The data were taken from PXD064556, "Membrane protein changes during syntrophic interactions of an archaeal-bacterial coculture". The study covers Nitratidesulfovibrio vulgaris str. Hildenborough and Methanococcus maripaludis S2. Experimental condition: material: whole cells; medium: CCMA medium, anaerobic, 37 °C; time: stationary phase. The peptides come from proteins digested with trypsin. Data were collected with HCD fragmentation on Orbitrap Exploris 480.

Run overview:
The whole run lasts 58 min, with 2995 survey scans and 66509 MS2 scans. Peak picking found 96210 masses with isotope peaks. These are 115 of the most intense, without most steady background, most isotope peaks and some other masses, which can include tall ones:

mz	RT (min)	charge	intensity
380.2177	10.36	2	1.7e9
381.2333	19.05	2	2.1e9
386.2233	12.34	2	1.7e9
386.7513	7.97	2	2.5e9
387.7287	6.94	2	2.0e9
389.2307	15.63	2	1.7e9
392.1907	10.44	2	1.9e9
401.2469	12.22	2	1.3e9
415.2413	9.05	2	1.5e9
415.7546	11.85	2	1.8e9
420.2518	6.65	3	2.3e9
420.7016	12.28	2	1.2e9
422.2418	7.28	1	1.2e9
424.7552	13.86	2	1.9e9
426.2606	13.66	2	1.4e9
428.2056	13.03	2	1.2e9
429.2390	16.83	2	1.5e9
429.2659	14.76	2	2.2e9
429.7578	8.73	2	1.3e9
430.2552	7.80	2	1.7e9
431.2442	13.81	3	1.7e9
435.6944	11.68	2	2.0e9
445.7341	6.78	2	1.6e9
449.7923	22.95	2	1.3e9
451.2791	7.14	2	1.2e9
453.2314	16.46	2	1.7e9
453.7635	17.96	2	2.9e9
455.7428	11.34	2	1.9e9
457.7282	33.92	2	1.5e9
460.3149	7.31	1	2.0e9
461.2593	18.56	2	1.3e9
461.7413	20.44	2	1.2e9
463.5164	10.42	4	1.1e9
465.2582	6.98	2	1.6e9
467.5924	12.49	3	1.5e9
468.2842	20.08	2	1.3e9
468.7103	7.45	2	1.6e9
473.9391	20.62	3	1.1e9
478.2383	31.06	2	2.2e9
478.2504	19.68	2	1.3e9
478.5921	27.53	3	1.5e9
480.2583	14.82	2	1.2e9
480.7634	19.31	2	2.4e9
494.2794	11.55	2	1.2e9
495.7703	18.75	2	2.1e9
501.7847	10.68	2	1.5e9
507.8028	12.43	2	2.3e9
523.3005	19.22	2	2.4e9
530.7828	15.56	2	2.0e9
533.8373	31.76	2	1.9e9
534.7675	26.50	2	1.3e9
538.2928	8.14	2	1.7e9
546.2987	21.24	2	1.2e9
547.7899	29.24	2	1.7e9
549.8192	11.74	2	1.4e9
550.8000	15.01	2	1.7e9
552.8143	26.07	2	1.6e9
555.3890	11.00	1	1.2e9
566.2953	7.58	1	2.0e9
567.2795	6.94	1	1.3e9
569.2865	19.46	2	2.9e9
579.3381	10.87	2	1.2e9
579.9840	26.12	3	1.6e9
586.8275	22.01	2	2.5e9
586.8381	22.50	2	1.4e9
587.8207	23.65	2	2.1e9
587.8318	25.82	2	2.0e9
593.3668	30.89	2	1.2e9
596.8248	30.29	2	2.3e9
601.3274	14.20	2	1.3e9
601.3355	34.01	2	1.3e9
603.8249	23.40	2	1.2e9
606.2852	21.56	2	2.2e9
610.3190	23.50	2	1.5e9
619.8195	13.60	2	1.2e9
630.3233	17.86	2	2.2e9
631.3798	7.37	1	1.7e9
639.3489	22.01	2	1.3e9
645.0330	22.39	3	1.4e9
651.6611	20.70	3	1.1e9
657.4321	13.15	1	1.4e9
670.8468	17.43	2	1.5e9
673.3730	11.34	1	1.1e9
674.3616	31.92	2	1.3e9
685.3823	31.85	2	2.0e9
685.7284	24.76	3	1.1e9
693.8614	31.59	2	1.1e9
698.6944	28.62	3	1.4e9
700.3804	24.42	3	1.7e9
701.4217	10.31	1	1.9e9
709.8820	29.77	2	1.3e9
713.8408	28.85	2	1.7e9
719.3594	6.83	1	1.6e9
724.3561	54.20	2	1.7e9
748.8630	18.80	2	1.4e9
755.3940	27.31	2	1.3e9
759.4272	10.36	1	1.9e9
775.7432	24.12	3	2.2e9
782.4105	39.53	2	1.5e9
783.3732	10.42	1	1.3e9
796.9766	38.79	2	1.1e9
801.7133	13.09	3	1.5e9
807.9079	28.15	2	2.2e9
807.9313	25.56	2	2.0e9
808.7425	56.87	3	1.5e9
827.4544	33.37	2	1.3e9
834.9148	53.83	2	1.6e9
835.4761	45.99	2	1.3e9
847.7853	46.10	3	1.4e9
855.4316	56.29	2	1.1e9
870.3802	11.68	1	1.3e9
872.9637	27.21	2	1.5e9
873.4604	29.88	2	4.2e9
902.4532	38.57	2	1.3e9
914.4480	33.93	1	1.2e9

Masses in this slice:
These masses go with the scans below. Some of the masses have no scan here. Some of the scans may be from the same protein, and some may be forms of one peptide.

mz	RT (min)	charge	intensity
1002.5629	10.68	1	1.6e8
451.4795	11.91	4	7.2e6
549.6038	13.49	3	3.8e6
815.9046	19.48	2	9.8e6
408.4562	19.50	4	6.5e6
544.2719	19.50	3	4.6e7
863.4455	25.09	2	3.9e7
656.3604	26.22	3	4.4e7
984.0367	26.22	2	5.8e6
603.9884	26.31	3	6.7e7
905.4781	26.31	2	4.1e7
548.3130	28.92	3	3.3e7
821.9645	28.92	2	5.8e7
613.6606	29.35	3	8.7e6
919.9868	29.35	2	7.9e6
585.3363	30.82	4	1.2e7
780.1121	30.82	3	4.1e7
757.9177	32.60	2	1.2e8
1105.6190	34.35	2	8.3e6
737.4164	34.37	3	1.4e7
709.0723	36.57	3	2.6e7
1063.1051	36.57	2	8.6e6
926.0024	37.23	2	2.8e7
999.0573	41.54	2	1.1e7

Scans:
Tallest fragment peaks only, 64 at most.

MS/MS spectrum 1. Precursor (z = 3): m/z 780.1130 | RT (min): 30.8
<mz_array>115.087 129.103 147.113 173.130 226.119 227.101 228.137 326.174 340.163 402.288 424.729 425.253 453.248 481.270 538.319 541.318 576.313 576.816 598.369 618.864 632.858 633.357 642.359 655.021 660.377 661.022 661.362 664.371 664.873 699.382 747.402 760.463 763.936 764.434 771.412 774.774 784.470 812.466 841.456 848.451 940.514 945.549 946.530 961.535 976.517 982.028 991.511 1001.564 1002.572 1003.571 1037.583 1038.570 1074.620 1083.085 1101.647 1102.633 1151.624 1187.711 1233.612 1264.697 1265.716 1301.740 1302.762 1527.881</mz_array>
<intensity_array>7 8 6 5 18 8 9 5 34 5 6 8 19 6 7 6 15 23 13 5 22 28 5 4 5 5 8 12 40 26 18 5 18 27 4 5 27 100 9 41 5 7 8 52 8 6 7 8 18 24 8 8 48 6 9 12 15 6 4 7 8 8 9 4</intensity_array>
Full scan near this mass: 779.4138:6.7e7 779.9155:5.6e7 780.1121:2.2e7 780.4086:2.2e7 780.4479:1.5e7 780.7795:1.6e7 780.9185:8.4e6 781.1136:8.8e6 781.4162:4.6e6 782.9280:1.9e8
Ions assigned: {"147.113": "y1", "402.288": "y3", "660.377": "y5", "747.402": "y6", "848.451": "y7", "424.729": "y7^2", "961.535": "y8", "481.270": "y8^2", "1074.620": "y9", "1187.711": "y10", "1301.740": "y11", "763.936": "y13^2", "541.318": "b5", "642.359": "b6", "699.382": "b7", "812.466": "b8", "1037.583": "b10", "1151.624": "b11", "576.313": "b11^2", "1264.697": "b12", "632.858": "b12^2", "129.103": "y1-H2O", "784.470": "a8", "226.119": "int(PQ)", "228.137": "int(NI)", "340.163": "int(PQN)", "453.248": "int(IPQN)", "633.357": "b12^2 isotope", "764.434": "y13^2 isotope"}
Proposed sequence: GRDLVTGIPQNIIITSEEVRK [near certain]
Protein: Cell shape-determining protein MreB (mreB-1, Q72DZ0, Nitratidesulfovibrio vulgaris)

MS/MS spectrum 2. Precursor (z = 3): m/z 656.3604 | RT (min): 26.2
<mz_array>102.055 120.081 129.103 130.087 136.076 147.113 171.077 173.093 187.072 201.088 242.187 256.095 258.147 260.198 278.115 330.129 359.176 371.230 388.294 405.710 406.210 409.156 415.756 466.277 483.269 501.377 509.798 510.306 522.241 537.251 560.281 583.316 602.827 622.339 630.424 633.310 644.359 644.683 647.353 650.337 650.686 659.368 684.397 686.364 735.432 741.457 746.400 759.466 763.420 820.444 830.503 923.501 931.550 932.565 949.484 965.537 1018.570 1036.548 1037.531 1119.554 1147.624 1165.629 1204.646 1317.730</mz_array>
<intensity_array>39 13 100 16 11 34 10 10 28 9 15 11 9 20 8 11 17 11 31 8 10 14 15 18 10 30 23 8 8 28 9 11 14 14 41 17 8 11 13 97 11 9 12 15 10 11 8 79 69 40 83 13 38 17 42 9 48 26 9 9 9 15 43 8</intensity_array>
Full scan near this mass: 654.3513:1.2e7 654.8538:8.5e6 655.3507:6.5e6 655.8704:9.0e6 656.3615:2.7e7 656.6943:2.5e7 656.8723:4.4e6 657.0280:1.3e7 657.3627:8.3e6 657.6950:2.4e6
Ions assigned: {"147.113": "y1", "260.198": "y2", "388.294": "y3", "501.377": "y4", "630.424": "y5", "759.466": "y6", "830.503": "y7", "415.756": "y7^2", "931.550": "y8", "466.277": "y8^2", "509.798": "y9^2", "1147.624": "y10", "1204.646": "y11", "602.827": "y11^2", "1317.730": "y12", "659.368": "y12^2", "406.210": "b3", "537.251": "b4", "650.337": "b5", "763.420": "b6", "820.444": "b7", "949.484": "b8", "129.103": "y1-H2O", "130.087": "y1-NH3", "242.187": "y2-H2O", "741.457": "y6-H2O", "371.230": "y6-H2O^2", "633.310": "b5-NH3", "746.400": "b6-NH3", "1119.554": "b10-H2O", "560.281": "b10-H2O^2", "622.339": "a5", "650.686": "prec-NH3^3", "173.093": "int(TA)", "187.072": "int(GE)", "201.088": "int(AE)", "278.115": "int(YN)", "330.129": "int(AEE)", "359.176": "int(NML)", "409.156": "int(YNM)", "522.241": "int(YNML)", "102.055": "immonium E", "136.076": "immonium Y"}
Proposed sequence: KYNMLIGESTAEEIKIK [near certain]
Protein: Cell shape-determining protein MreB (mreB-1, Q72DZ0, Nitratidesulfovibrio vulgaris)

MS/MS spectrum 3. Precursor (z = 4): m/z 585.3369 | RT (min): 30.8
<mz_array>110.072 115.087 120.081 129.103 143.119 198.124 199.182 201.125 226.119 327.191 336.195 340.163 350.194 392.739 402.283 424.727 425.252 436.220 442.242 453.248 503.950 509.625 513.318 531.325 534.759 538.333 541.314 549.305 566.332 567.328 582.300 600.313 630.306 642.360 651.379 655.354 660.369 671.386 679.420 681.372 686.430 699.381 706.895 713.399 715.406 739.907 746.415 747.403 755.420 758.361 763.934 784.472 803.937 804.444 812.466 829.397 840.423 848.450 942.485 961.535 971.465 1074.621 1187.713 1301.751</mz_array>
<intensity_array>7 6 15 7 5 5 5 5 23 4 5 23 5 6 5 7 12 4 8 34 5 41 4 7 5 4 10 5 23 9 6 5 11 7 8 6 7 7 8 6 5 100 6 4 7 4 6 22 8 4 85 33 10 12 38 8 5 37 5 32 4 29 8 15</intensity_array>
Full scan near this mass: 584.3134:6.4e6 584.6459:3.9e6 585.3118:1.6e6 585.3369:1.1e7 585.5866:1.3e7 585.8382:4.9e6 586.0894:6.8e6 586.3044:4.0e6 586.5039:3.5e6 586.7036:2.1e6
The same neutral mass as scan 1, in a different charge state and at about the same time. The peaks in common include that scan's y6, y7, y7^2, y8, y9, y10, y11 and y13^2.
Ions assigned: {"402.283": "y3", "531.325": "y4", "660.369": "y5", "747.403": "y6", "848.450": "y7", "424.727": "y7^2", "961.535": "y8", "1074.621": "y9", "1187.713": "y10", "1301.751": "y11", "651.379": "y11^2", "715.406": "y12^2", "763.934": "y13^2", "509.625": "y13^3", "566.332": "y15^3", "442.242": "b4", "541.314": "b5", "642.360": "b6", "699.381": "b7", "350.194": "b7^2", "812.466": "b8", "129.103": "y1-H2O", "513.318": "y4-H2O", "706.895": "y12-NH3^2", "755.420": "y13-NH3^2", "681.372": "b7-H2O", "671.386": "a7", "784.472": "a8", "198.124": "int(PQ-CO)", "201.125": "int(VT)", "226.119": "int(PQ)", "340.163": "int(PQN)", "453.248": "int(IPQN)", "679.420": "int(PQNIII)"}
Proposed sequence: GRDLVTGIPQNIIITSEEVRK [near certain]
Protein: Cell shape-determining protein MreB (mreB-1, Q72DZ0, Nitratidesulfovibrio vulgaris)

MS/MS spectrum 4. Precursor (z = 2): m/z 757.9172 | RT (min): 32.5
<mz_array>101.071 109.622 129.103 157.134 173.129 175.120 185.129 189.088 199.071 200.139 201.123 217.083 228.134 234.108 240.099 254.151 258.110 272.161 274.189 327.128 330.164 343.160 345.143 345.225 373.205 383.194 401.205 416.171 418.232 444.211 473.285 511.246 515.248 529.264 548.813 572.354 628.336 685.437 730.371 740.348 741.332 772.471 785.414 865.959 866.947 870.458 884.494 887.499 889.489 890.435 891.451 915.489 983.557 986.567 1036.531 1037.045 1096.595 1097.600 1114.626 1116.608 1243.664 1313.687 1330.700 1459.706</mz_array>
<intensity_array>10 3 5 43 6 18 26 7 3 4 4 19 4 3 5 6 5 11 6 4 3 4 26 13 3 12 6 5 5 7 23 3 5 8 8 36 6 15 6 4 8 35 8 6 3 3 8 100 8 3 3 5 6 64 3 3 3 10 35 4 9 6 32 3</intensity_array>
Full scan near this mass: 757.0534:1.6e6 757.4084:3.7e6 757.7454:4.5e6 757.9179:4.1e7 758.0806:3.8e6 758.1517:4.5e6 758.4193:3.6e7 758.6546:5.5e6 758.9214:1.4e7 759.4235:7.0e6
Ions assigned: {"175.120": "y1", "274.189": "y2", "345.225": "y3", "473.285": "y4", "572.354": "y5", "685.437": "y6", "772.471": "y7", "887.499": "y8", "986.567": "y9", "1114.626": "y10", "1243.664": "y11", "1330.700": "y12", "185.129": "b2", "272.161": "b3", "401.205": "b4", "529.264": "b5", "628.336": "b6", "1097.600": "y10-NH3", "548.813": "y10-H2O^2", "1313.687": "y12-NH3", "254.151": "b3-H2O", "383.194": "b4-H2O", "157.134": "a2", "173.129": "int(IS-CO)", "189.088": "int(SE-CO)", "199.071": "int(SE-H2O)", "200.139": "int(QV-CO)", "201.123": "int(IS)", "217.083": "int(SE)", "228.134": "int(QV)", "240.099": "int(EQ-H2O)", "258.110": "int(EQ)", "327.128": "int(SEQ-H2O)", "330.164": "int(ISE)", "345.143": "int(SEQ)", "444.211": "int(SEQV)", "101.071": "immonium Q"}
Proposed sequence: AISEQVDSIVQAVR [near certain]
Protein: Cell shape-determining protein MreB (mreB-1, Q72DZ0, Nitratidesulfovibrio vulgaris)

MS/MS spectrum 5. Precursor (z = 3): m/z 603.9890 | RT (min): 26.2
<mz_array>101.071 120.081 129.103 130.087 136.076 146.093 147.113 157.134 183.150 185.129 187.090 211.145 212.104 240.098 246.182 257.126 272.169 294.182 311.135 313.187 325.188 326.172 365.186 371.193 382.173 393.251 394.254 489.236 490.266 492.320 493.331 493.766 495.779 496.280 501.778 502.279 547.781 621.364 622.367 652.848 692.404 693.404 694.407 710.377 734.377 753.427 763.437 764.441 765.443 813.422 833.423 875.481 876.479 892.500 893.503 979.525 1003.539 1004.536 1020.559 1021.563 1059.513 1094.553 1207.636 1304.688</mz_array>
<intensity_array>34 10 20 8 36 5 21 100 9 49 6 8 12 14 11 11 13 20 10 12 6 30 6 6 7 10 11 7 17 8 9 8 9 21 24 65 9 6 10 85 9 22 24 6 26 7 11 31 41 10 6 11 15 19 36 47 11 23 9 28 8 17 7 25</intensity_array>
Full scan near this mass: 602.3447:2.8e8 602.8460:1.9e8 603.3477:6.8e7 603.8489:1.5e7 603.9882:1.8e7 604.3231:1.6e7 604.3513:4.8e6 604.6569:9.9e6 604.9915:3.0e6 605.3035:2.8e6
Ions assigned: {"147.113": "y1", "246.182": "y2", "753.427": "y6", "979.525": "y8", "490.266": "y8^2", "1094.553": "y9", "547.781": "y9^2", "1207.636": "y10", "1304.688": "y11", "652.848": "y11^2", "734.377": "y12^2", "813.422": "y14^2", "185.129": "b2", "129.103": "y1-H2O", "130.087": "y1-NH3", "325.188": "b4-H2O", "157.134": "a2", "326.172": "int(PLD)", "371.193": "int(QLE)", "489.236": "int(YPLD)", "101.071": "immonium Q", "136.076": "immonium Y"}
Proposed sequence: IASAYPLDPEHQLEVK [near certain]
Protein: Cell shape-determining protein MreB (mreB-1, Q72DZ0, Nitratidesulfovibrio vulgaris)

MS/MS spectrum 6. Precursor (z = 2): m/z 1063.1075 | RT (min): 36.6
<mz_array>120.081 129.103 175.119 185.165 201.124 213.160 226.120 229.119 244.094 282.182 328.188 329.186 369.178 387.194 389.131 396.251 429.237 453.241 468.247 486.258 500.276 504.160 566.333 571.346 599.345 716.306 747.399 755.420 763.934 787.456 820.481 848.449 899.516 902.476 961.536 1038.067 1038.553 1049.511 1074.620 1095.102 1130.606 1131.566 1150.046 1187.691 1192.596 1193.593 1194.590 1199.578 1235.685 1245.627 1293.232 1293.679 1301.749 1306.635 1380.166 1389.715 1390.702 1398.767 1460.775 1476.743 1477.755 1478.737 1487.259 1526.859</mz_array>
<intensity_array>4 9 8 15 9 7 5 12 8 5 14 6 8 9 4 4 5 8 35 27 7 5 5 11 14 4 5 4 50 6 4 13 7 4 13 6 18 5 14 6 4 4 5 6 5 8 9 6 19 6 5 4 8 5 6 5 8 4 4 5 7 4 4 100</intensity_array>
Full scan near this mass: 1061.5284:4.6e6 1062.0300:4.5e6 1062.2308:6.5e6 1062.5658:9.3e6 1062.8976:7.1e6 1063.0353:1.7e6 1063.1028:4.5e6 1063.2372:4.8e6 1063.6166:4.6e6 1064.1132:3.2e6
Compared with scan 1, this peptide measures about 213.12 Da lighter. Shared peaks include that scan's y6, y7, y8, y9, y11 and y13^2. Moved by the same mass: scan 1's b6 to 429.237 (b4 here), b7 to 486.258 (b5 here), b8 to 599.345 (b6 here).
Ions assigned: {"747.399": "y6", "848.449": "y7", "961.536": "y8", "1074.620": "y9", "1301.749": "y11", "1526.859": "y13", "763.934": "y13^2", "820.481": "y14^2", "899.516": "y16^2", "229.119": "b2", "328.188": "b3", "429.237": "b4", "486.258": "b5", "599.345": "b6", "129.103": "y1-H2O", "755.420": "y13-NH3^2", "468.247": "b5-H2O", "201.124": "a2", "571.346": "a6", "185.165": "int(LV-CO)", "213.160": "int(LV)", "226.120": "int(PQ)", "566.333": "int(PQNII)"}
Proposed sequence: DLVTGIPQNIIITSEEVRK [near certain]
Protein: Cell shape-determining protein MreB (mreB-1, Q72DZ0, Nitratidesulfovibrio vulgaris)

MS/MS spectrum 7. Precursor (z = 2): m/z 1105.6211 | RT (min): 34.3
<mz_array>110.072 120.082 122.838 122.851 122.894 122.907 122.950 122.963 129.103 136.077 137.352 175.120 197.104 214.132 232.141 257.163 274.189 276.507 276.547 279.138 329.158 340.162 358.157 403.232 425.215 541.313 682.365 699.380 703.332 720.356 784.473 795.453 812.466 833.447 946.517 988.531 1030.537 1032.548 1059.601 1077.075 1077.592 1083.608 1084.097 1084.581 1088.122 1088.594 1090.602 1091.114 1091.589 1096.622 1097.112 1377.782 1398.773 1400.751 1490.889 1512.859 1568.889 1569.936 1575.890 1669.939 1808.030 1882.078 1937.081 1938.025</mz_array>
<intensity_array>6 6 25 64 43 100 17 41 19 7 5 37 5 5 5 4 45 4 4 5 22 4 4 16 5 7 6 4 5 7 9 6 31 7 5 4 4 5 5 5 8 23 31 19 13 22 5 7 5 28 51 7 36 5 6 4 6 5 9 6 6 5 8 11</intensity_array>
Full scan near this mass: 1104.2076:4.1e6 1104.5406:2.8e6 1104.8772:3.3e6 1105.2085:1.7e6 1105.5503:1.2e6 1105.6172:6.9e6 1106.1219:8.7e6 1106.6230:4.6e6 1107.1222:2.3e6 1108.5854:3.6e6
Relative to scan 1, the neutral mass is about 128.09 Da lighter. Shared peaks include scan 1's b5, b7 and b8. Shifted by that mass: scan 1's y7 to 720.356 (y6 here), y8 to 833.447 (y7 here), y9 to 946.517 (y8 here), y10 to 1059.601 (y9 here).
Ions assigned: {"175.120": "y1", "274.189": "y2", "403.232": "y3", "720.356": "y6", "833.447": "y7", "946.517": "y8", "1059.601": "y9", "1398.773": "y12", "1568.889": "y14", "1669.939": "y15", "1882.078": "y17", "214.132": "b2", "329.158": "b3", "541.313": "b5", "699.380": "b7", "812.466": "b8", "1377.782": "b13", "1490.889": "b14", "1808.030": "b17", "1937.081": "b18", "257.163": "y2-NH3", "703.332": "y6-NH3", "197.104": "b2-NH3", "425.215": "b4-NH3", "682.365": "b7-NH3", "795.453": "b8-NH3", "784.473": "a8", "1096.622": "prec-H2O^2", "1097.112": "prec-NH3^2", "340.162": "int(PQN)"}
Proposed sequence: GRDLVTGIPQNIIITSEEVR [near certain]
Protein: Cell shape-determining protein MreB (mreB-1, Q72DZ0, Nitratidesulfovibrio vulgaris)

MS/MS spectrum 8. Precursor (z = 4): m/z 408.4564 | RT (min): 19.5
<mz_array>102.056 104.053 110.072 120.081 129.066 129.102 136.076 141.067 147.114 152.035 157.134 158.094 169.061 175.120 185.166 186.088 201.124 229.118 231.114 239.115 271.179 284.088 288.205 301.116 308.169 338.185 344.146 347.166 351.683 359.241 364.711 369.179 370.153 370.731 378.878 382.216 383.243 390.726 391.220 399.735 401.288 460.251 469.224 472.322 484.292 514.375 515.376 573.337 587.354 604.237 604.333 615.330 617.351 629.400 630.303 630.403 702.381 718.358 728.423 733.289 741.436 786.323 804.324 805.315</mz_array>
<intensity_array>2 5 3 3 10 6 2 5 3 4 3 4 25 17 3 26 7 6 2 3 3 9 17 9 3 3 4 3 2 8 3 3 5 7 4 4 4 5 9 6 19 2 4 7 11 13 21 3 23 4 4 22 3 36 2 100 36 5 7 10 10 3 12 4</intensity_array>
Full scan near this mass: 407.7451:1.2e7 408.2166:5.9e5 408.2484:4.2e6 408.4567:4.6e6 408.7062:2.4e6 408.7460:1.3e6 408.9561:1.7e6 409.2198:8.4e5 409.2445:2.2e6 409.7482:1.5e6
Ions assigned: {"147.114": "y1", "383.243": "y3", "484.292": "y4", "615.330": "y5", "308.169": "y5^2", "728.423": "y6", "364.711": "y6^2", "391.220": "y7-H2O^2", "129.102": "a2", "102.056": "immonium E", "104.053": "immonium M", "110.072": "immonium H"}
Proposed sequence: VGGDKMDEAIMTHVK [very likely]
Protein: Cell shape-determining protein MreB (mreB-1, Q72DZ0, Nitratidesulfovibrio vulgaris)
Apparently also in the isolation window: GQDLILR, charge 2, m/z 407.74; its peaks: y1 175.120, b2 186.088, y2 288.205, b3 301.116, y3 401.288, y4 514.375, y5 629.400

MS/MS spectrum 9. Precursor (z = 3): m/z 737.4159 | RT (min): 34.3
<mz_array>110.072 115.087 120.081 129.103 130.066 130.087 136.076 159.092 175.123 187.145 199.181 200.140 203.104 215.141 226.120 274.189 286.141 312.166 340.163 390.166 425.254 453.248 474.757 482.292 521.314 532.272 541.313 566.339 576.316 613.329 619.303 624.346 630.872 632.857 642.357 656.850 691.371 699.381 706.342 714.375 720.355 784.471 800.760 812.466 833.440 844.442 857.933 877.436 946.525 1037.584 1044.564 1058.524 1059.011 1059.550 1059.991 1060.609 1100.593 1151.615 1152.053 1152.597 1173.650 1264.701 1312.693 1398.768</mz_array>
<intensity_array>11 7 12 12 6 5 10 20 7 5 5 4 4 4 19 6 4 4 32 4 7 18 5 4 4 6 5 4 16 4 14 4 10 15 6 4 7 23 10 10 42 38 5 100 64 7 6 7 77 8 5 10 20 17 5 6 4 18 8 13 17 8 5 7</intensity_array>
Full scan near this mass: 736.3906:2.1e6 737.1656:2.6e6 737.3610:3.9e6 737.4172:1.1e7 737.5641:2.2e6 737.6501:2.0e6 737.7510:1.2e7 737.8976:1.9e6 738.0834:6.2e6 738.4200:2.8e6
The same neutral mass as scan 7, at another charge and at about the same time. Shared peaks include scan 7's b5, b7, b8, y2, y6, y7, y8 and y12.
Ions assigned: {"274.189": "y2", "532.272": "y4", "619.303": "y5", "720.355": "y6", "833.440": "y7", "946.525": "y8", "1173.650": "y10", "1398.768": "y12", "541.313": "b5", "642.357": "b6", "699.381": "b7", "812.466": "b8", "1037.584": "b10", "1151.615": "b11", "576.316": "b11^2", "1264.701": "b12", "632.857": "b12^2", "691.371": "y12-NH3^2", "624.346": "b6-H2O", "784.471": "a8", "187.145": "int(IT-CO)", "215.141": "int(IT)", "226.120": "int(PQ)", "340.163": "int(PQN)", "453.248": "int(IPQN)"}
Proposed sequence: GRDLVTGIPQNIIITSEEVR [near certain]
Protein: Cell shape-determining protein MreB (mreB-1, Q72DZ0, Nitratidesulfovibrio vulgaris)

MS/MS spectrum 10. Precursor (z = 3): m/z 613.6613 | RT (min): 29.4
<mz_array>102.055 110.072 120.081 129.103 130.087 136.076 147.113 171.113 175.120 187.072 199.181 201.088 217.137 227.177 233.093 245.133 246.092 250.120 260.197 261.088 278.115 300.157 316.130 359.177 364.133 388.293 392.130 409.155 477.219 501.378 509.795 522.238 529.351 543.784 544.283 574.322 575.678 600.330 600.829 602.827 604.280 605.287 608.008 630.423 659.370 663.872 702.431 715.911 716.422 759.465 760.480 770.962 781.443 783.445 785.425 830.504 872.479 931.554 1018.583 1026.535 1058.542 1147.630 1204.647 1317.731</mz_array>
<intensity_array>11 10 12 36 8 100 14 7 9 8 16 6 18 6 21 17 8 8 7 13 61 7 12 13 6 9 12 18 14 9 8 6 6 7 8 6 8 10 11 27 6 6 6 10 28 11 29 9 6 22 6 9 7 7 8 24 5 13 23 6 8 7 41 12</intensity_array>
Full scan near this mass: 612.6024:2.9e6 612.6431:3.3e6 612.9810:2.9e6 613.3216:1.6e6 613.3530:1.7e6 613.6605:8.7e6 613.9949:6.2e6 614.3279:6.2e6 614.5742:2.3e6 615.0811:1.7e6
Relative to scan 2, this peptide measures about 128.10 Da lighter. The peaks in common include that scan's y7, y8, y9^2, y10, y11, y11^2, y12 and y12^2. Shifted by that mass: scan 2's b3 to 278.115 (b2 here), b4 to 409.155 (b3 here), b5 to 522.238 (b4 here).
Ions assigned: {"147.113": "y1", "260.197": "y2", "388.293": "y3", "501.378": "y4", "630.423": "y5", "759.465": "y6", "830.504": "y7", "931.554": "y8", "1018.583": "y9", "509.795": "y9^2", "1147.630": "y10", "574.322": "y10^2", "1204.647": "y11", "602.827": "y11^2", "1317.731": "y12", "659.370": "y12^2", "715.911": "y13^2", "278.115": "b2", "409.155": "b3", "522.238": "b4", "129.103": "y1-H2O", "130.087": "y1-NH3", "261.088": "b2-NH3", "392.130": "b3-NH3", "250.120": "a2", "171.113": "int(IG)", "187.072": "int(GE)", "199.181": "int(LI-CO)", "201.088": "int(AE)", "217.137": "int(ML-CO)", "227.177": "int(LI)", "245.133": "int(ML)", "246.092": "int(NM)", "300.157": "int(IGE)", "359.177": "int(NML)", "102.055": "immonium E", "136.076": "immonium Y"}
Proposed sequence: YNMLIGESTAEEIKIK [near certain]
Protein: Cell shape-determining protein MreB (mreB-1, Q72DZ0, Nitratidesulfovibrio vulgaris)

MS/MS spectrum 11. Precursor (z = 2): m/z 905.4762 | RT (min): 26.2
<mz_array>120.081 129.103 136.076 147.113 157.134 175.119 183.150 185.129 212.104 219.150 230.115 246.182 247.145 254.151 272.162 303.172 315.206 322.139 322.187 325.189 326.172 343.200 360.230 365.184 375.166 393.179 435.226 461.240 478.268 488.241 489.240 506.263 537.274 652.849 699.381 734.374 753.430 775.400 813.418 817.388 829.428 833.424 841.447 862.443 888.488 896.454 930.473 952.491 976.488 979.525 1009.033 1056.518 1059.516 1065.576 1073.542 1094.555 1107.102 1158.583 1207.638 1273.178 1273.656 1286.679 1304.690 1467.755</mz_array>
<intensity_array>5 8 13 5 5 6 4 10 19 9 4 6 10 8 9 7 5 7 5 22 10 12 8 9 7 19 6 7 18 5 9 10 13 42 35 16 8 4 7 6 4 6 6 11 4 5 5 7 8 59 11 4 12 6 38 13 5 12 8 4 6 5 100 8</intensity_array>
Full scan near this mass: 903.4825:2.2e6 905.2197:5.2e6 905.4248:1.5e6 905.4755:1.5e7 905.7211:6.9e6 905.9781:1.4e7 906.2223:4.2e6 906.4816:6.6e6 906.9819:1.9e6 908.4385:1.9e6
The same neutral mass as scan 5, in a different charge state and at about the same time. Shared peaks include scan 5's y6, y8, y9, y10, y11, y11^2, y12^2 and y14^2.
Ions assigned: {"147.113": "y1", "246.182": "y2", "753.430": "y6", "979.525": "y8", "1094.555": "y9", "1207.638": "y10", "1304.690": "y11", "652.849": "y11^2", "1467.755": "y12", "734.374": "y12^2", "813.418": "y14^2", "185.129": "b2", "272.162": "b3", "343.200": "b4", "506.263": "b5", "129.103": "y1-H2O", "1286.679": "y11-H2O", "254.151": "b3-H2O", "325.189": "b4-H2O", "157.134": "a2", "315.206": "a4", "478.268": "a5", "212.104": "int(ASA-H2O)", "230.115": "int(ASA)", "322.139": "int(SAY)", "326.172": "int(PLD)", "393.179": "int(ASAY)", "489.240": "int(YPLD)", "136.076": "immonium Y"}
Proposed sequence: IASAYPLDPEHQLEVK [near certain]
Protein: Cell shape-determining protein MreB (mreB-1, Q72DZ0, Nitratidesulfovibrio vulgaris)

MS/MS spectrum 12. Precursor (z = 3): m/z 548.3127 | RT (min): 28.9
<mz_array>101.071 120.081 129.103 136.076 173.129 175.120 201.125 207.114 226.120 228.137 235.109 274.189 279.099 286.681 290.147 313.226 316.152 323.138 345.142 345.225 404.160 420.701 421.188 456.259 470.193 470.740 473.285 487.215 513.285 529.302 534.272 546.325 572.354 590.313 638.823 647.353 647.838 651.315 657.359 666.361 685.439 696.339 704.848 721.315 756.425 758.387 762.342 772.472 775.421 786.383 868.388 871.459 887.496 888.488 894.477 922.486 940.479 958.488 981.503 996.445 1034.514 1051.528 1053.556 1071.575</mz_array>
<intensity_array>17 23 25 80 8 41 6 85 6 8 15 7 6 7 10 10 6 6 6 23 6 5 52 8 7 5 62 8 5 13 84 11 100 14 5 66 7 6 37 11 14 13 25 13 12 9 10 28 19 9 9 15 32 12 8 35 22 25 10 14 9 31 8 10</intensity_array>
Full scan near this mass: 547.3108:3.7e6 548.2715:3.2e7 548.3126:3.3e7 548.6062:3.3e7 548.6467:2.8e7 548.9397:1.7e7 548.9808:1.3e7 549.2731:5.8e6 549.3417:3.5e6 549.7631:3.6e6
Compared with scan 4, this peptide measures about 128.10 Da heavier. Shared peaks include scan 4's y1, y2, y3, y4, y5, y6, y7 and y8. Shifted by that mass: that scan's b2 to 313.226 (b3 here), b4 to 529.302 (b5 here), b5 to 657.359 (b6 here), b6 to 756.425 (b7 here).
Ions assigned: {"175.120": "y1", "274.189": "y2", "345.225": "y3", "473.285": "y4", "572.354": "y5", "286.681": "y5^2", "685.439": "y6", "772.472": "y7", "887.496": "y8", "313.226": "b3", "529.302": "b5", "657.359": "b6", "756.425": "b7", "871.459": "b8", "958.488": "b9", "1071.575": "b10", "456.259": "y4-NH3", "940.479": "b9-H2O", "470.740": "b9-H2O^2", "1053.556": "b10-H2O", "316.152": "int(DSI)", "345.142": "int(SEQ)", "101.071": "immonium Q"}
Proposed sequence: KAISEQVDSIVQAVR [near certain]
Protein: Cell shape-determining protein MreB (mreB-1, Q72DZ0, Nitratidesulfovibrio vulgaris)
Apparently also in the isolation window: AYDNKEFQIIMDR, charge 3, m/z 548.27; its peaks: b2 235.109, y2 290.147, y3 421.188, y4 534.272, y5 647.353, b6 721.315, y6 775.421, b7 868.388, y7 922.486, b8 996.445, y8 1051.528

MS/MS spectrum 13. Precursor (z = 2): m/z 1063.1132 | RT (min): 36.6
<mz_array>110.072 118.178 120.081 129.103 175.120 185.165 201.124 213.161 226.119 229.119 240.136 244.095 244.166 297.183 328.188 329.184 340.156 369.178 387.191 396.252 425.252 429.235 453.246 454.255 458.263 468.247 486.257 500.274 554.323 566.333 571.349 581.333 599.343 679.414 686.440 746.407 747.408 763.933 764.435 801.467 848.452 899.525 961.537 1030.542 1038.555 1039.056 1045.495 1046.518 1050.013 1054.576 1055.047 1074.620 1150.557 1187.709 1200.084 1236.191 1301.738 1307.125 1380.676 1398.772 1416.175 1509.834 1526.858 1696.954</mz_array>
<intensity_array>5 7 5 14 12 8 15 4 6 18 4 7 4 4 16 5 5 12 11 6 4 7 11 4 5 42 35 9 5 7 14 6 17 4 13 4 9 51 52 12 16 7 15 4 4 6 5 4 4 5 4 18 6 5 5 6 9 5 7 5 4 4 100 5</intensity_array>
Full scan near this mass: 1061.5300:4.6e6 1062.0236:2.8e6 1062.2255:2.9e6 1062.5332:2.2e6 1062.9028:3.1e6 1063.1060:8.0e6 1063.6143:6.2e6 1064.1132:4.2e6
Same precursor as scan 6 and at about the same time. Recurring here: scan 6's b6, y6, y7, y8, y9, y11, y13 and y13^2.
Ions assigned: {"747.408": "y6", "848.452": "y7", "961.537": "y8", "1074.620": "y9", "1187.709": "y10", "1301.738": "y11", "1526.858": "y13", "763.933": "y13^2", "1696.954": "y15", "229.119": "b2", "328.188": "b3", "429.235": "b4", "486.257": "b5", "599.343": "b6", "129.103": "y1-H2O", "1509.834": "y13-NH3", "468.247": "b5-H2O", "581.333": "b6-H2O", "201.124": "a2", "458.263": "a5", "571.349": "a6", "1054.576": "prec-NH3^2", "185.165": "int(LV-CO)", "213.161": "int(LV)", "226.119": "int(PQ)", "453.246": "int(IPQN)", "566.333": "int(PQNII)", "679.414": "int(PQNIII)", "764.435": "y13^2 isotope"}
Proposed sequence: DLVTGIPQNIIITSEEVRK [very likely]
Protein: Cell shape-determining protein MreB (mreB-1, Q72DZ0, Nitratidesulfovibrio vulgaris)

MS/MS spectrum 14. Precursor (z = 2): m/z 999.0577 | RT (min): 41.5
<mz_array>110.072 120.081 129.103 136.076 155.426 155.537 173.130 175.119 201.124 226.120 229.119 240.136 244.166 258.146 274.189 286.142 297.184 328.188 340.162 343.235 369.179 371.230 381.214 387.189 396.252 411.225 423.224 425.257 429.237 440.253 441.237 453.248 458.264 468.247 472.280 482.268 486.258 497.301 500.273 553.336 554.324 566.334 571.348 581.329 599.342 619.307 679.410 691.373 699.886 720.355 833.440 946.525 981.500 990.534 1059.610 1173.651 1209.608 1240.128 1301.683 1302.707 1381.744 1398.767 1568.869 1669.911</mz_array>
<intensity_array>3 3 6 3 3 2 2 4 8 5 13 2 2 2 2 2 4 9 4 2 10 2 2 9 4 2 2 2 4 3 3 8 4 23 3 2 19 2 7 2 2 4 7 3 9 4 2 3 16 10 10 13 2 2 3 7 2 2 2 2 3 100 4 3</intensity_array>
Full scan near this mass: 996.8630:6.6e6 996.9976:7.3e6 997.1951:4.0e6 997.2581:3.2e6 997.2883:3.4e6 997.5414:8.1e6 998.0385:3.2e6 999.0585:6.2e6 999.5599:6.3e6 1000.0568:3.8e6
Compared with scan 6, this peptide measures about 128.10 Da lighter. The peaks in common include scan 6's b2, b3, b4, b5 and b6. Shifted by that mass: that scan's y6 to 619.307 (y5 here), y7 to 720.355 (y6 here), y8 to 833.440 (y7 here), y9 to 946.525 (y8 here), y11 to 1173.651 (y10 here).
Ions assigned: {"175.119": "y1", "274.189": "y2", "619.307": "y5", "720.355": "y6", "833.440": "y7", "946.525": "y8", "1059.610": "y9", "1173.651": "y10", "1398.767": "y12", "699.886": "y12^2", "1568.869": "y14", "1669.911": "y15", "229.119": "b2", "328.188": "b3", "429.237": "b4", "486.258": "b5", "599.342": "b6", "1381.744": "y12-NH3", "691.373": "y12-NH3^2", "411.225": "b4-H2O", "468.247": "b5-H2O", "581.329": "b6-H2O", "201.124": "a2", "458.264": "a5", "571.348": "a6", "990.534": "prec-NH3^2", "226.120": "int(PQ)", "240.136": "int(VTG-H2O)", "258.146": "int(VTG)", "340.162": "int(PQN)", "371.230": "int(LVTG)", "453.248": "int(IPQN)", "566.334": "int(PQNII)"}
Proposed sequence: DLVTGIPQNIIITSEEVR [near certain]
Protein: Cell shape-determining protein MreB (mreB-1, Q72DZ0, Nitratidesulfovibrio vulgaris)

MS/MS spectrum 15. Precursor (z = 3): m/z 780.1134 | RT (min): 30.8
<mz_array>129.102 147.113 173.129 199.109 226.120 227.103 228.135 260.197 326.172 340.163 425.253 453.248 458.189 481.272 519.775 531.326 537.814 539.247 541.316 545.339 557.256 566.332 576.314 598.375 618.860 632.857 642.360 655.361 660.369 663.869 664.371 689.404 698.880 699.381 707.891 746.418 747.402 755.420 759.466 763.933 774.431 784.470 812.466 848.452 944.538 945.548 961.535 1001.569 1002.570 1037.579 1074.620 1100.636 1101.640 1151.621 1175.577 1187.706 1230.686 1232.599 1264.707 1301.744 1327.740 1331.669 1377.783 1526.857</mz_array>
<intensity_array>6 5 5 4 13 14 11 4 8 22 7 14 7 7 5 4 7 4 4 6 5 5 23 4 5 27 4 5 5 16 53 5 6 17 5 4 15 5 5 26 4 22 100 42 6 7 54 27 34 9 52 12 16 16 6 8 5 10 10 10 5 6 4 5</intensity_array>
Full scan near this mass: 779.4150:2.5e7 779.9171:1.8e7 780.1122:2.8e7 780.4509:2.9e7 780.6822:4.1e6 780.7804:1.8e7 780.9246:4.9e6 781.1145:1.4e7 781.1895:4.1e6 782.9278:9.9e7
Same neutral mass as scan 3, in a different charge state and at about the same time. The peaks in common include that scan's y5, y6, y7, y8, y9, y10, y11 and y13^2.
Ions assigned: {"147.113": "y1", "531.326": "y4", "660.369": "y5", "747.402": "y6", "848.452": "y7", "961.535": "y8", "481.272": "y8^2", "1074.620": "y9", "537.814": "y9^2", "1187.706": "y10", "1301.744": "y11", "1526.857": "y13", "763.933": "y13^2", "541.316": "b5", "642.360": "b6", "699.381": "b7", "812.466": "b8", "1037.579": "b10", "1151.621": "b11", "576.314": "b11^2", "1264.707": "b12", "632.857": "b12^2", "1377.783": "b13", "689.404": "b13^2", "129.102": "y1-H2O", "755.420": "y13-NH3^2", "784.470": "a8", "774.431": "prec-NH3^3", "226.120": "int(PQ)", "228.135": "int(NI)", "340.163": "int(PQN)", "453.248": "int(IPQN)", "566.332": "int(PQNII)"}
Proposed sequence: GRDLVTGIPQNIIITSEEVRK [near certain]
Protein: Cell shape-determining protein MreB (mreB-1, Q72DZ0, Nitratidesulfovibrio vulgaris)
Apparently also in the isolation window: SGSPEVGGQTLGDILK, charge 2, m/z 779.41; its peaks: y2 260.197, b5 458.189, b6 557.256, y7 759.466, y10 1001.569, y11 1100.636

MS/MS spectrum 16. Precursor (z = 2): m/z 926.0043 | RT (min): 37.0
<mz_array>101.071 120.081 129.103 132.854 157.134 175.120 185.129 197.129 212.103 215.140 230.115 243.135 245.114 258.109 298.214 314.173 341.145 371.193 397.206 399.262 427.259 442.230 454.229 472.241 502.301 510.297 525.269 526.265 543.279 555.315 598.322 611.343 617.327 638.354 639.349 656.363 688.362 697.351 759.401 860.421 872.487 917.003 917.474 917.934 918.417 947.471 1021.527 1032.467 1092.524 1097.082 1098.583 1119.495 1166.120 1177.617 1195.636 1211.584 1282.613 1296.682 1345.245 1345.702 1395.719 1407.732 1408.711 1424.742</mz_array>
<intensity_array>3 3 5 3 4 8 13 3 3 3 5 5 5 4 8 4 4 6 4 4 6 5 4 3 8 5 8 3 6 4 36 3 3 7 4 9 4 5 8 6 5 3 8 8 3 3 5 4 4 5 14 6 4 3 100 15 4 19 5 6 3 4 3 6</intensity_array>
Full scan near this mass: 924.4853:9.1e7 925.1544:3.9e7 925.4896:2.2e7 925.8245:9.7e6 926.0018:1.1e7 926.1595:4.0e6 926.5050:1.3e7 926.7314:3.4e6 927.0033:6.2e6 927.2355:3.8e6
Ions assigned: {"175.120": "y1", "502.301": "y4", "617.327": "y5", "688.362": "y6", "759.401": "y7", "872.487": "y8", "1098.583": "y10", "1195.636": "y11", "598.322": "y11^2", "1296.682": "y12", "1424.742": "y13", "185.129": "b2", "298.214": "b3", "427.259": "b4", "555.315": "b5", "656.363": "b6", "1177.617": "y11-H2O", "638.354": "b6-H2O", "157.134": "a2", "399.262": "a4", "212.103": "int(QT-H2O)", "215.140": "int(LE-CO)", "230.115": "int(QT)", "243.135": "int(LE)", "258.109": "int(EQ)", "314.173": "int(ALE)", "371.193": "int(LEQ)", "442.230": "int(ALEQ)", "472.241": "int(LEQT)", "101.071": "immonium Q"}
Proposed sequence: IALEQTPPELAADIVDR [near certain]
Protein: Cell shape-determining protein MreB (mreB-1, Q72DZ0, Nitratidesulfovibrio vulgaris)
Apparently also in the isolation window: AALPIYKEANKVVMSPSATTPALTQSGDYPMFFR, charge 4, m/z 926.23; its peaks: y5 697.351, y6 860.421, y8 1032.467, y9 1119.495

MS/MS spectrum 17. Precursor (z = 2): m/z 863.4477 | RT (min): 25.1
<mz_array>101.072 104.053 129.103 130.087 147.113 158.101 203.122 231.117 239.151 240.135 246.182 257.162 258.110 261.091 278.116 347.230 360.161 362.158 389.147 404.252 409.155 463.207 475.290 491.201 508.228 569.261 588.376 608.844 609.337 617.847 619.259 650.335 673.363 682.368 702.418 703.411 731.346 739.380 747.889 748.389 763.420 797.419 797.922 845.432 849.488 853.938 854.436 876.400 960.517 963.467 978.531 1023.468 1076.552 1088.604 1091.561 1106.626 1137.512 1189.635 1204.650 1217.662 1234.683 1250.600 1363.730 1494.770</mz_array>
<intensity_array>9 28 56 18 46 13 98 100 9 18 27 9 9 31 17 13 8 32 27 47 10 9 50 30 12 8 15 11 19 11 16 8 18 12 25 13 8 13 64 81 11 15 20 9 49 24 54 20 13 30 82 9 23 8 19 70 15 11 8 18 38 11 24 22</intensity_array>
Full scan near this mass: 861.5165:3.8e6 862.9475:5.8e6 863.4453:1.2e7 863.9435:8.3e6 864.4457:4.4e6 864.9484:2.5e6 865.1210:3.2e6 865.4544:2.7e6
Ions assigned: {"147.113": "y1", "246.182": "y2", "347.230": "y3", "404.252": "y4", "475.290": "y5", "588.376": "y6", "702.418": "y7", "849.488": "y8", "978.531": "y9", "1106.626": "y10", "1234.683": "y11", "617.847": "y11^2", "1363.730": "y12", "682.368": "y12^2", "1494.770": "y13", "747.889": "y13^2", "797.419": "y14^2", "231.117": "b2", "362.158": "b3", "491.201": "b4", "619.259": "b5", "876.400": "b7", "1023.468": "b8", "1137.512": "b9", "569.261": "b9^2", "1250.600": "b10", "129.103": "y1-H2O", "130.087": "y1-NH3", "960.517": "y9-H2O", "1217.662": "y11-NH3", "608.844": "y11-H2O^2", "609.337": "y11-NH3^2", "673.363": "y12-H2O^2", "739.380": "y13-NH3^2", "731.346": "b13-H2O^2", "203.122": "a2", "463.207": "a4", "853.938": "prec-H2O^2", "854.436": "prec-NH3^2", "257.162": "int(QK)", "258.110": "int(EQ)", "261.091": "int(ME)", "360.161": "int(VME)", "101.072": "immonium Q", "104.053": "immonium M", "748.389": "y13^2 isotope", "797.922": "y14^2 isotope"}
Proposed sequence: MVMEQKEFNIAGTVK with an M+1 precursor [very likely]
Protein: sulfate adenylyltransferase (sat, Q72CI8, Nitratidesulfovibrio vulgaris)

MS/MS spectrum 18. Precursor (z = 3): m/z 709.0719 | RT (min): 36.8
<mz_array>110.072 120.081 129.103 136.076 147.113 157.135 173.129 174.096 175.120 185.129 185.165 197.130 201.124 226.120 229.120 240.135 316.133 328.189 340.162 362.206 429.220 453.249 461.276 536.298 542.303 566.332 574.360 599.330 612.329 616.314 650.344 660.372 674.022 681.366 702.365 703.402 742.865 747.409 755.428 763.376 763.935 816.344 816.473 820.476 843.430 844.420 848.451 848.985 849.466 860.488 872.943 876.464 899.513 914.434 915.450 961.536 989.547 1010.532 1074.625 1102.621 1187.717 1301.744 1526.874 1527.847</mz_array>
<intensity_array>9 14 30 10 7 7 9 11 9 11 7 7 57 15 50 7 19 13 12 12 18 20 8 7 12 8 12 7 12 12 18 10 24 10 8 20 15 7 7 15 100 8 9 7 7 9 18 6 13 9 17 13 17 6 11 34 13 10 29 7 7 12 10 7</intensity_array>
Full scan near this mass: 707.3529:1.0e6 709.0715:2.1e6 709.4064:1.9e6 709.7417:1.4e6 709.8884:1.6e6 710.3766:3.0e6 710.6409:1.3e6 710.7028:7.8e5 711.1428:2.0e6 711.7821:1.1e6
The same neutral mass as scan 6, at another charge and at about the same time. Shared peaks include scan 6's y7, y8, y9, y11, y13, y13^2, y14^2 and y16^2.
Ions assigned: {"147.113": "y1", "660.372": "y5", "747.409": "y6", "848.451": "y7", "961.536": "y8", "1074.625": "y9", "1187.717": "y10", "1301.744": "y11", "1526.874": "y13", "763.935": "y13^2", "820.476": "y14^2", "848.985": "y15^2", "899.513": "y16^2", "229.120": "b2", "328.189": "b3", "129.103": "y1-H2O", "755.428": "y13-NH3^2", "201.124": "a2", "703.402": "prec-NH3^3", "226.120": "int(PQ)", "340.162": "int(PQN)", "453.249": "int(IPQN)", "566.332": "int(PQNII)"}
Proposed sequence: DLVTGIPQNIIITSEEVRK [near certain]
Protein: Cell shape-determining protein MreB (mreB-1, Q72DZ0, Nitratidesulfovibrio vulgaris)

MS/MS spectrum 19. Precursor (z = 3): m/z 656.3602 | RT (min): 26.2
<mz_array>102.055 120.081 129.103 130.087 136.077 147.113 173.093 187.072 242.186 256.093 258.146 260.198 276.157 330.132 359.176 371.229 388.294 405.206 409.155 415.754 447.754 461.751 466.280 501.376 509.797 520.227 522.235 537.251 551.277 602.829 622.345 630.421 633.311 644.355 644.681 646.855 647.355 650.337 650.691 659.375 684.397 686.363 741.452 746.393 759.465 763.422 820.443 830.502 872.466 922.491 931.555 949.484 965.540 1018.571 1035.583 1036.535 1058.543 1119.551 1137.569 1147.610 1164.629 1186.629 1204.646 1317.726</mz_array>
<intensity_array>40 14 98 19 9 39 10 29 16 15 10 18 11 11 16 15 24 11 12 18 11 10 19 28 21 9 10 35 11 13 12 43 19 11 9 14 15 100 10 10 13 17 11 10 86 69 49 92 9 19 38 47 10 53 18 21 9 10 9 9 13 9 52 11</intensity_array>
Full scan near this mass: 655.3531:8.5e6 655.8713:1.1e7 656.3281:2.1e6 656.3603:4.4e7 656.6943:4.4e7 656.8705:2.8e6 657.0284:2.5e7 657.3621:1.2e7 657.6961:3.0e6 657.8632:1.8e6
Same precursor as scan 2 and at about the same time. Recurring here: that scan's y7^2, y8, y8^2, y9^2, y11, y11^2, y12 and y12^2.
Ions assigned: {"147.113": "y1", "260.198": "y2", "388.294": "y3", "501.376": "y4", "630.421": "y5", "759.465": "y6", "830.502": "y7", "415.754": "y7^2", "931.555": "y8", "466.280": "y8^2", "509.797": "y9^2", "1204.646": "y11", "602.829": "y11^2", "1317.726": "y12", "659.375": "y12^2", "537.251": "b4", "650.337": "b5", "763.422": "b6", "820.443": "b7", "949.484": "b8", "1137.569": "b10", "129.103": "y1-H2O", "130.087": "y1-NH3", "242.186": "y2-H2O", "741.452": "y6-H2O", "371.229": "y6-H2O^2", "1186.629": "y11-H2O", "520.227": "b4-NH3", "633.311": "b5-NH3", "746.393": "b6-NH3", "1119.551": "b10-H2O", "622.345": "a5", "173.093": "int(TA)", "187.072": "int(GE)", "330.132": "int(AEE)", "359.176": "int(NML)", "409.155": "int(YNM)", "102.055": "immonium E", "136.077": "immonium Y"}
Proposed sequence: KYNMLIGESTAEEIKIK [near certain]
Protein: Cell shape-determining protein MreB (mreB-1, Q72DZ0, Nitratidesulfovibrio vulgaris)

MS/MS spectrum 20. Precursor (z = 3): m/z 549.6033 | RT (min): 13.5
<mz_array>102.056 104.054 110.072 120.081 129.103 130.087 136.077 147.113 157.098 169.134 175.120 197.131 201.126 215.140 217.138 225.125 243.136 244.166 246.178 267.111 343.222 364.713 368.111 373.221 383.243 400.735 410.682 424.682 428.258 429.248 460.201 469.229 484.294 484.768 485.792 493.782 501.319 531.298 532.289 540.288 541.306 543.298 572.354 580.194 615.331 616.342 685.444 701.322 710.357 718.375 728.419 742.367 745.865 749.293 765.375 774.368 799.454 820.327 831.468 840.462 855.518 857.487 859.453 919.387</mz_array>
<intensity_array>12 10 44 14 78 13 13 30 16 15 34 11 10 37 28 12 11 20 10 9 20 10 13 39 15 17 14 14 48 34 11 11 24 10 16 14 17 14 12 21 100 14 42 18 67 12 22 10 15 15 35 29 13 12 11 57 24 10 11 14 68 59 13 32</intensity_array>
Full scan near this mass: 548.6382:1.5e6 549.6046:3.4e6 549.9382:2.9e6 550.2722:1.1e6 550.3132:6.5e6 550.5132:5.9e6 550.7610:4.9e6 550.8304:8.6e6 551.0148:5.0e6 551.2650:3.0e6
Compared with scan 8, this peptide measures about 15.99 Da heavier. The peaks in common include scan 8's y1, y3, y4, y5, y6 and y6^2.
Ions assigned: {"147.113": "y1", "246.178": "y2", "383.243": "y3", "484.294": "y4", "615.331": "y5", "728.419": "y6", "364.713": "y6^2", "799.454": "y7", "745.865": "y13^2", "774.368": "y14^2", "157.098": "b2", "424.682": "b8^2", "919.387": "b9", "460.201": "b9^2", "701.322": "b13^2", "130.087": "y1-NH3", "742.367": "y14-CH4SO^2", "765.375": "y14-H2O^2", "129.103": "a2", "469.229": "int(MTHV)", "102.056": "immonium E", "104.054": "immonium M", "110.072": "immonium H"}
Proposed sequence: VGGDKM(+15.99)DEAIMTHVK [near certain]
Protein: Cell shape-determining protein MreB (mreB-1, Q72DZ0, Nitratidesulfovibrio vulgaris)

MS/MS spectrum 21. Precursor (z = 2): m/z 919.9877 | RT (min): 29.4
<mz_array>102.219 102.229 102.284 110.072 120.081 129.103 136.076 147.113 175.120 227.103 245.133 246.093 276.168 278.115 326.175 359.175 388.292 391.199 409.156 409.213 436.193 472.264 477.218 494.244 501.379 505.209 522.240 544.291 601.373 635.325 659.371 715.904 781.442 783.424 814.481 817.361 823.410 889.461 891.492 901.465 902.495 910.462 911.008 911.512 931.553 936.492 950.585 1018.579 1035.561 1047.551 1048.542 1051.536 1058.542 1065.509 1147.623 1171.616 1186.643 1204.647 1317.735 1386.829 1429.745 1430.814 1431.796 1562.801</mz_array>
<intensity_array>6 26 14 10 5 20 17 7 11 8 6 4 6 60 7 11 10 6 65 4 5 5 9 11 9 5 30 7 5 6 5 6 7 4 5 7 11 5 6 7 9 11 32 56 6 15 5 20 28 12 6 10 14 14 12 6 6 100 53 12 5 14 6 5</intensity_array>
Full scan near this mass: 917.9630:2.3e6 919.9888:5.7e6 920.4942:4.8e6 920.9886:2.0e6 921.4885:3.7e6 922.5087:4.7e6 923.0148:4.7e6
The same neutral mass as scan 10, in a different charge state and at about the same time. Shared peaks include scan 10's y4, y8, y9, y10, y11, y12, y12^2 and y13^2.
Ions assigned: {"147.113": "y1", "388.292": "y3", "501.379": "y4", "931.553": "y8", "1018.579": "y9", "1147.623": "y10", "1204.647": "y11", "1317.735": "y12", "659.371": "y12^2", "1430.814": "y13", "715.904": "y13^2", "781.442": "y14^2", "278.115": "b2", "409.156": "b3", "522.240": "b4", "635.325": "b5", "129.103": "y1-H2O", "1186.643": "y11-H2O", "505.209": "b4-NH3", "494.244": "a4", "245.133": "int(ML)", "246.093": "int(NM)", "359.175": "int(NML)", "472.264": "int(NMLI)", "136.076": "immonium Y"}
Proposed sequence: YNMLIGESTAEEIKIK [near certain]
Protein: Cell shape-determining protein MreB (mreB-1, Q72DZ0, Nitratidesulfovibrio vulgaris)

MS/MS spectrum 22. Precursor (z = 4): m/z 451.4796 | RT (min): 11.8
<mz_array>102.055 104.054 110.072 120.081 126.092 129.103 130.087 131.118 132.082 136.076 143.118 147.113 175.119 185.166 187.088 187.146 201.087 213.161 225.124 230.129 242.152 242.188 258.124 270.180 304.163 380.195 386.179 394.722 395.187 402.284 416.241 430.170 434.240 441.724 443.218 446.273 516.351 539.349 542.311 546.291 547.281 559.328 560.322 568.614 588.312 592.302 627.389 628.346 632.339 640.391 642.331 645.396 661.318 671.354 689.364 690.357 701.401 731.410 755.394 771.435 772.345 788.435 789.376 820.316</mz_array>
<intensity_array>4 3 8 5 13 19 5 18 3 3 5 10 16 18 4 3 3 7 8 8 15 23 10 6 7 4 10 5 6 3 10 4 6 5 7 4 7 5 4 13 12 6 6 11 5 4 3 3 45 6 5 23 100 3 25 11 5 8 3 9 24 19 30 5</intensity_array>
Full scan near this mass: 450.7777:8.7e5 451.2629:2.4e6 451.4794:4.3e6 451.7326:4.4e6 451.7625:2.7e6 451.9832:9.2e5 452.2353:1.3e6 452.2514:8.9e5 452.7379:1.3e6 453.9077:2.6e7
Against scan 20, this peptide measures about 156.10 Da heavier. Shifted by that mass: scan 20's y2 to 402.284 (y3 here), y3 to 539.349 (y4 here), y4 to 640.391 (y5 here), y5 to 771.435 (y6 here).
Ions assigned: {"175.119": "y1", "402.284": "y3", "539.349": "y4", "640.391": "y5", "771.435": "y6", "568.614": "y15^3", "129.103": "a2", "102.055": "immonium E", "104.054": "immonium M", "110.072": "immonium H"}
Proposed sequence: VGGDKM(+15.99)DEAIMTHVKR [likely]; VGGDKMDEAIM(+15.99)THVKR [long shot]
Protein: Cell shape-determining protein MreB (mreB-1, Q72DZ0, Nitratidesulfovibrio vulgaris)

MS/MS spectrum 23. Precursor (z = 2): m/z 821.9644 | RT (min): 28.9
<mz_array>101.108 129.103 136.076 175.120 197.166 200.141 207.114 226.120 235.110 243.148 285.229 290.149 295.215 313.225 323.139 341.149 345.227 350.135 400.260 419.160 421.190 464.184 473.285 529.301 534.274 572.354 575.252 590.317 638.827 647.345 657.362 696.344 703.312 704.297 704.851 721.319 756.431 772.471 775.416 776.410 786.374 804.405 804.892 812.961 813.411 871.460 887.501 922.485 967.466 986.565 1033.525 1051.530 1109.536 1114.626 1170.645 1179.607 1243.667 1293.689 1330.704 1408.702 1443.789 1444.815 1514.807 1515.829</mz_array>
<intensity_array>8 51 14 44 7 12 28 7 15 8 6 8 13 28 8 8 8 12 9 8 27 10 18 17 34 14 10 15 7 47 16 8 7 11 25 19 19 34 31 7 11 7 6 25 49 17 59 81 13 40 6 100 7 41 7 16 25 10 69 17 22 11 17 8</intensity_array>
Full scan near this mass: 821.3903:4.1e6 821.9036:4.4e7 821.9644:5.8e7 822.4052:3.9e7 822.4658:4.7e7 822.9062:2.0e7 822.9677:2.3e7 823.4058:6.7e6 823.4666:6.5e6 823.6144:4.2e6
Same neutral mass as scan 12, at another charge and at about the same time. The peaks in common include that scan's b7, b8, y1, y3, y4, y5, y7 and y8.
Ions assigned: {"175.120": "y1", "345.227": "y3", "473.285": "y4", "572.354": "y5", "772.471": "y7", "887.501": "y8", "986.565": "y9", "1114.626": "y10", "1243.667": "y11", "1330.704": "y12", "1443.789": "y13", "200.141": "b2", "313.225": "b3", "400.260": "b4", "529.301": "b5", "657.362": "b6", "756.431": "b7", "871.460": "b8", "1170.645": "b11", "295.215": "b3-H2O", "101.108": "a1", "285.229": "a3", "812.961": "prec-H2O^2"}
Proposed sequence: KAISEQVDSIVQAVR [near certain]
Protein: Cell shape-determining protein MreB (mreB-1, Q72DZ0, Nitratidesulfovibrio vulgaris)
Apparently also in the isolation window: AYDNKEFQIIMDR, charge 2, m/z 821.91; its peaks: b2 235.110, y2 290.149, b3 350.135, y3 421.190, b4 464.184, y4 534.274, b6 721.319, y6 775.416, y7 922.485, y8 1051.530, b9 1109.536, y11 1408.702

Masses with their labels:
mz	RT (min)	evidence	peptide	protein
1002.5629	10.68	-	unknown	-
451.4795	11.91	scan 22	VGGDKM(+15.99)DEAIMTHVKR (site uncertain)	mreB-1
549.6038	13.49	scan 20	VGGDKM(+15.99)DEAIMTHVK	mreB-1
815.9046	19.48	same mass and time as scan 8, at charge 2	VGGDKMDEAIMTHVK	mreB-1
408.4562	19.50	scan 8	VGGDKMDEAIMTHVK	mreB-1
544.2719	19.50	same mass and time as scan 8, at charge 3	VGGDKMDEAIMTHVK	mreB-1
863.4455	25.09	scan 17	MVMEQKEFNIAGTVK with an M+1 precursor	sat
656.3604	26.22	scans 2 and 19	KYNMLIGESTAEEIKIK	mreB-1
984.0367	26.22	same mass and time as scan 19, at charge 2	KYNMLIGESTAEEIKIK	mreB-1
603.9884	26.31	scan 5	IASAYPLDPEHQLEVK	mreB-1
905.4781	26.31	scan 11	IASAYPLDPEHQLEVK	mreB-1
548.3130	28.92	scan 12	KAISEQVDSIVQAVR	mreB-1
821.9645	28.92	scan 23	KAISEQVDSIVQAVR	mreB-1
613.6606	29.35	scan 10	YNMLIGESTAEEIKIK	mreB-1
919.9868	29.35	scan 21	YNMLIGESTAEEIKIK	mreB-1
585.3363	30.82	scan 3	GRDLVTGIPQNIIITSEEVRK	mreB-1
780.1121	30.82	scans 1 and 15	GRDLVTGIPQNIIITSEEVRK	mreB-1
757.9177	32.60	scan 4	AISEQVDSIVQAVR	mreB-1
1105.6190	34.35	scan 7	GRDLVTGIPQNIIITSEEVR	mreB-1
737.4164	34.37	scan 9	GRDLVTGIPQNIIITSEEVR	mreB-1
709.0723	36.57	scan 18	DLVTGIPQNIIITSEEVRK	mreB-1
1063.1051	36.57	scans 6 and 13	DLVTGIPQNIIITSEEVRK	mreB-1
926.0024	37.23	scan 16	IALEQTPPELAADIVDR	mreB-1
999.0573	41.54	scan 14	DLVTGIPQNIIITSEEVR	mreB-1

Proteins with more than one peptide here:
- Scans 1, 2, 3, 4, 5, 6, 7, 8, 9, 10, 11, 12, 13, 14, 15, 16, 18, 19, 20, 21, 22 and 23: 12 peptides of Cell shape-determining protein MreB (mreB-1, Q72DZ0, Nitratidesulfovibrio vulgaris). These scans cover residues 190-290 of its 346 residues.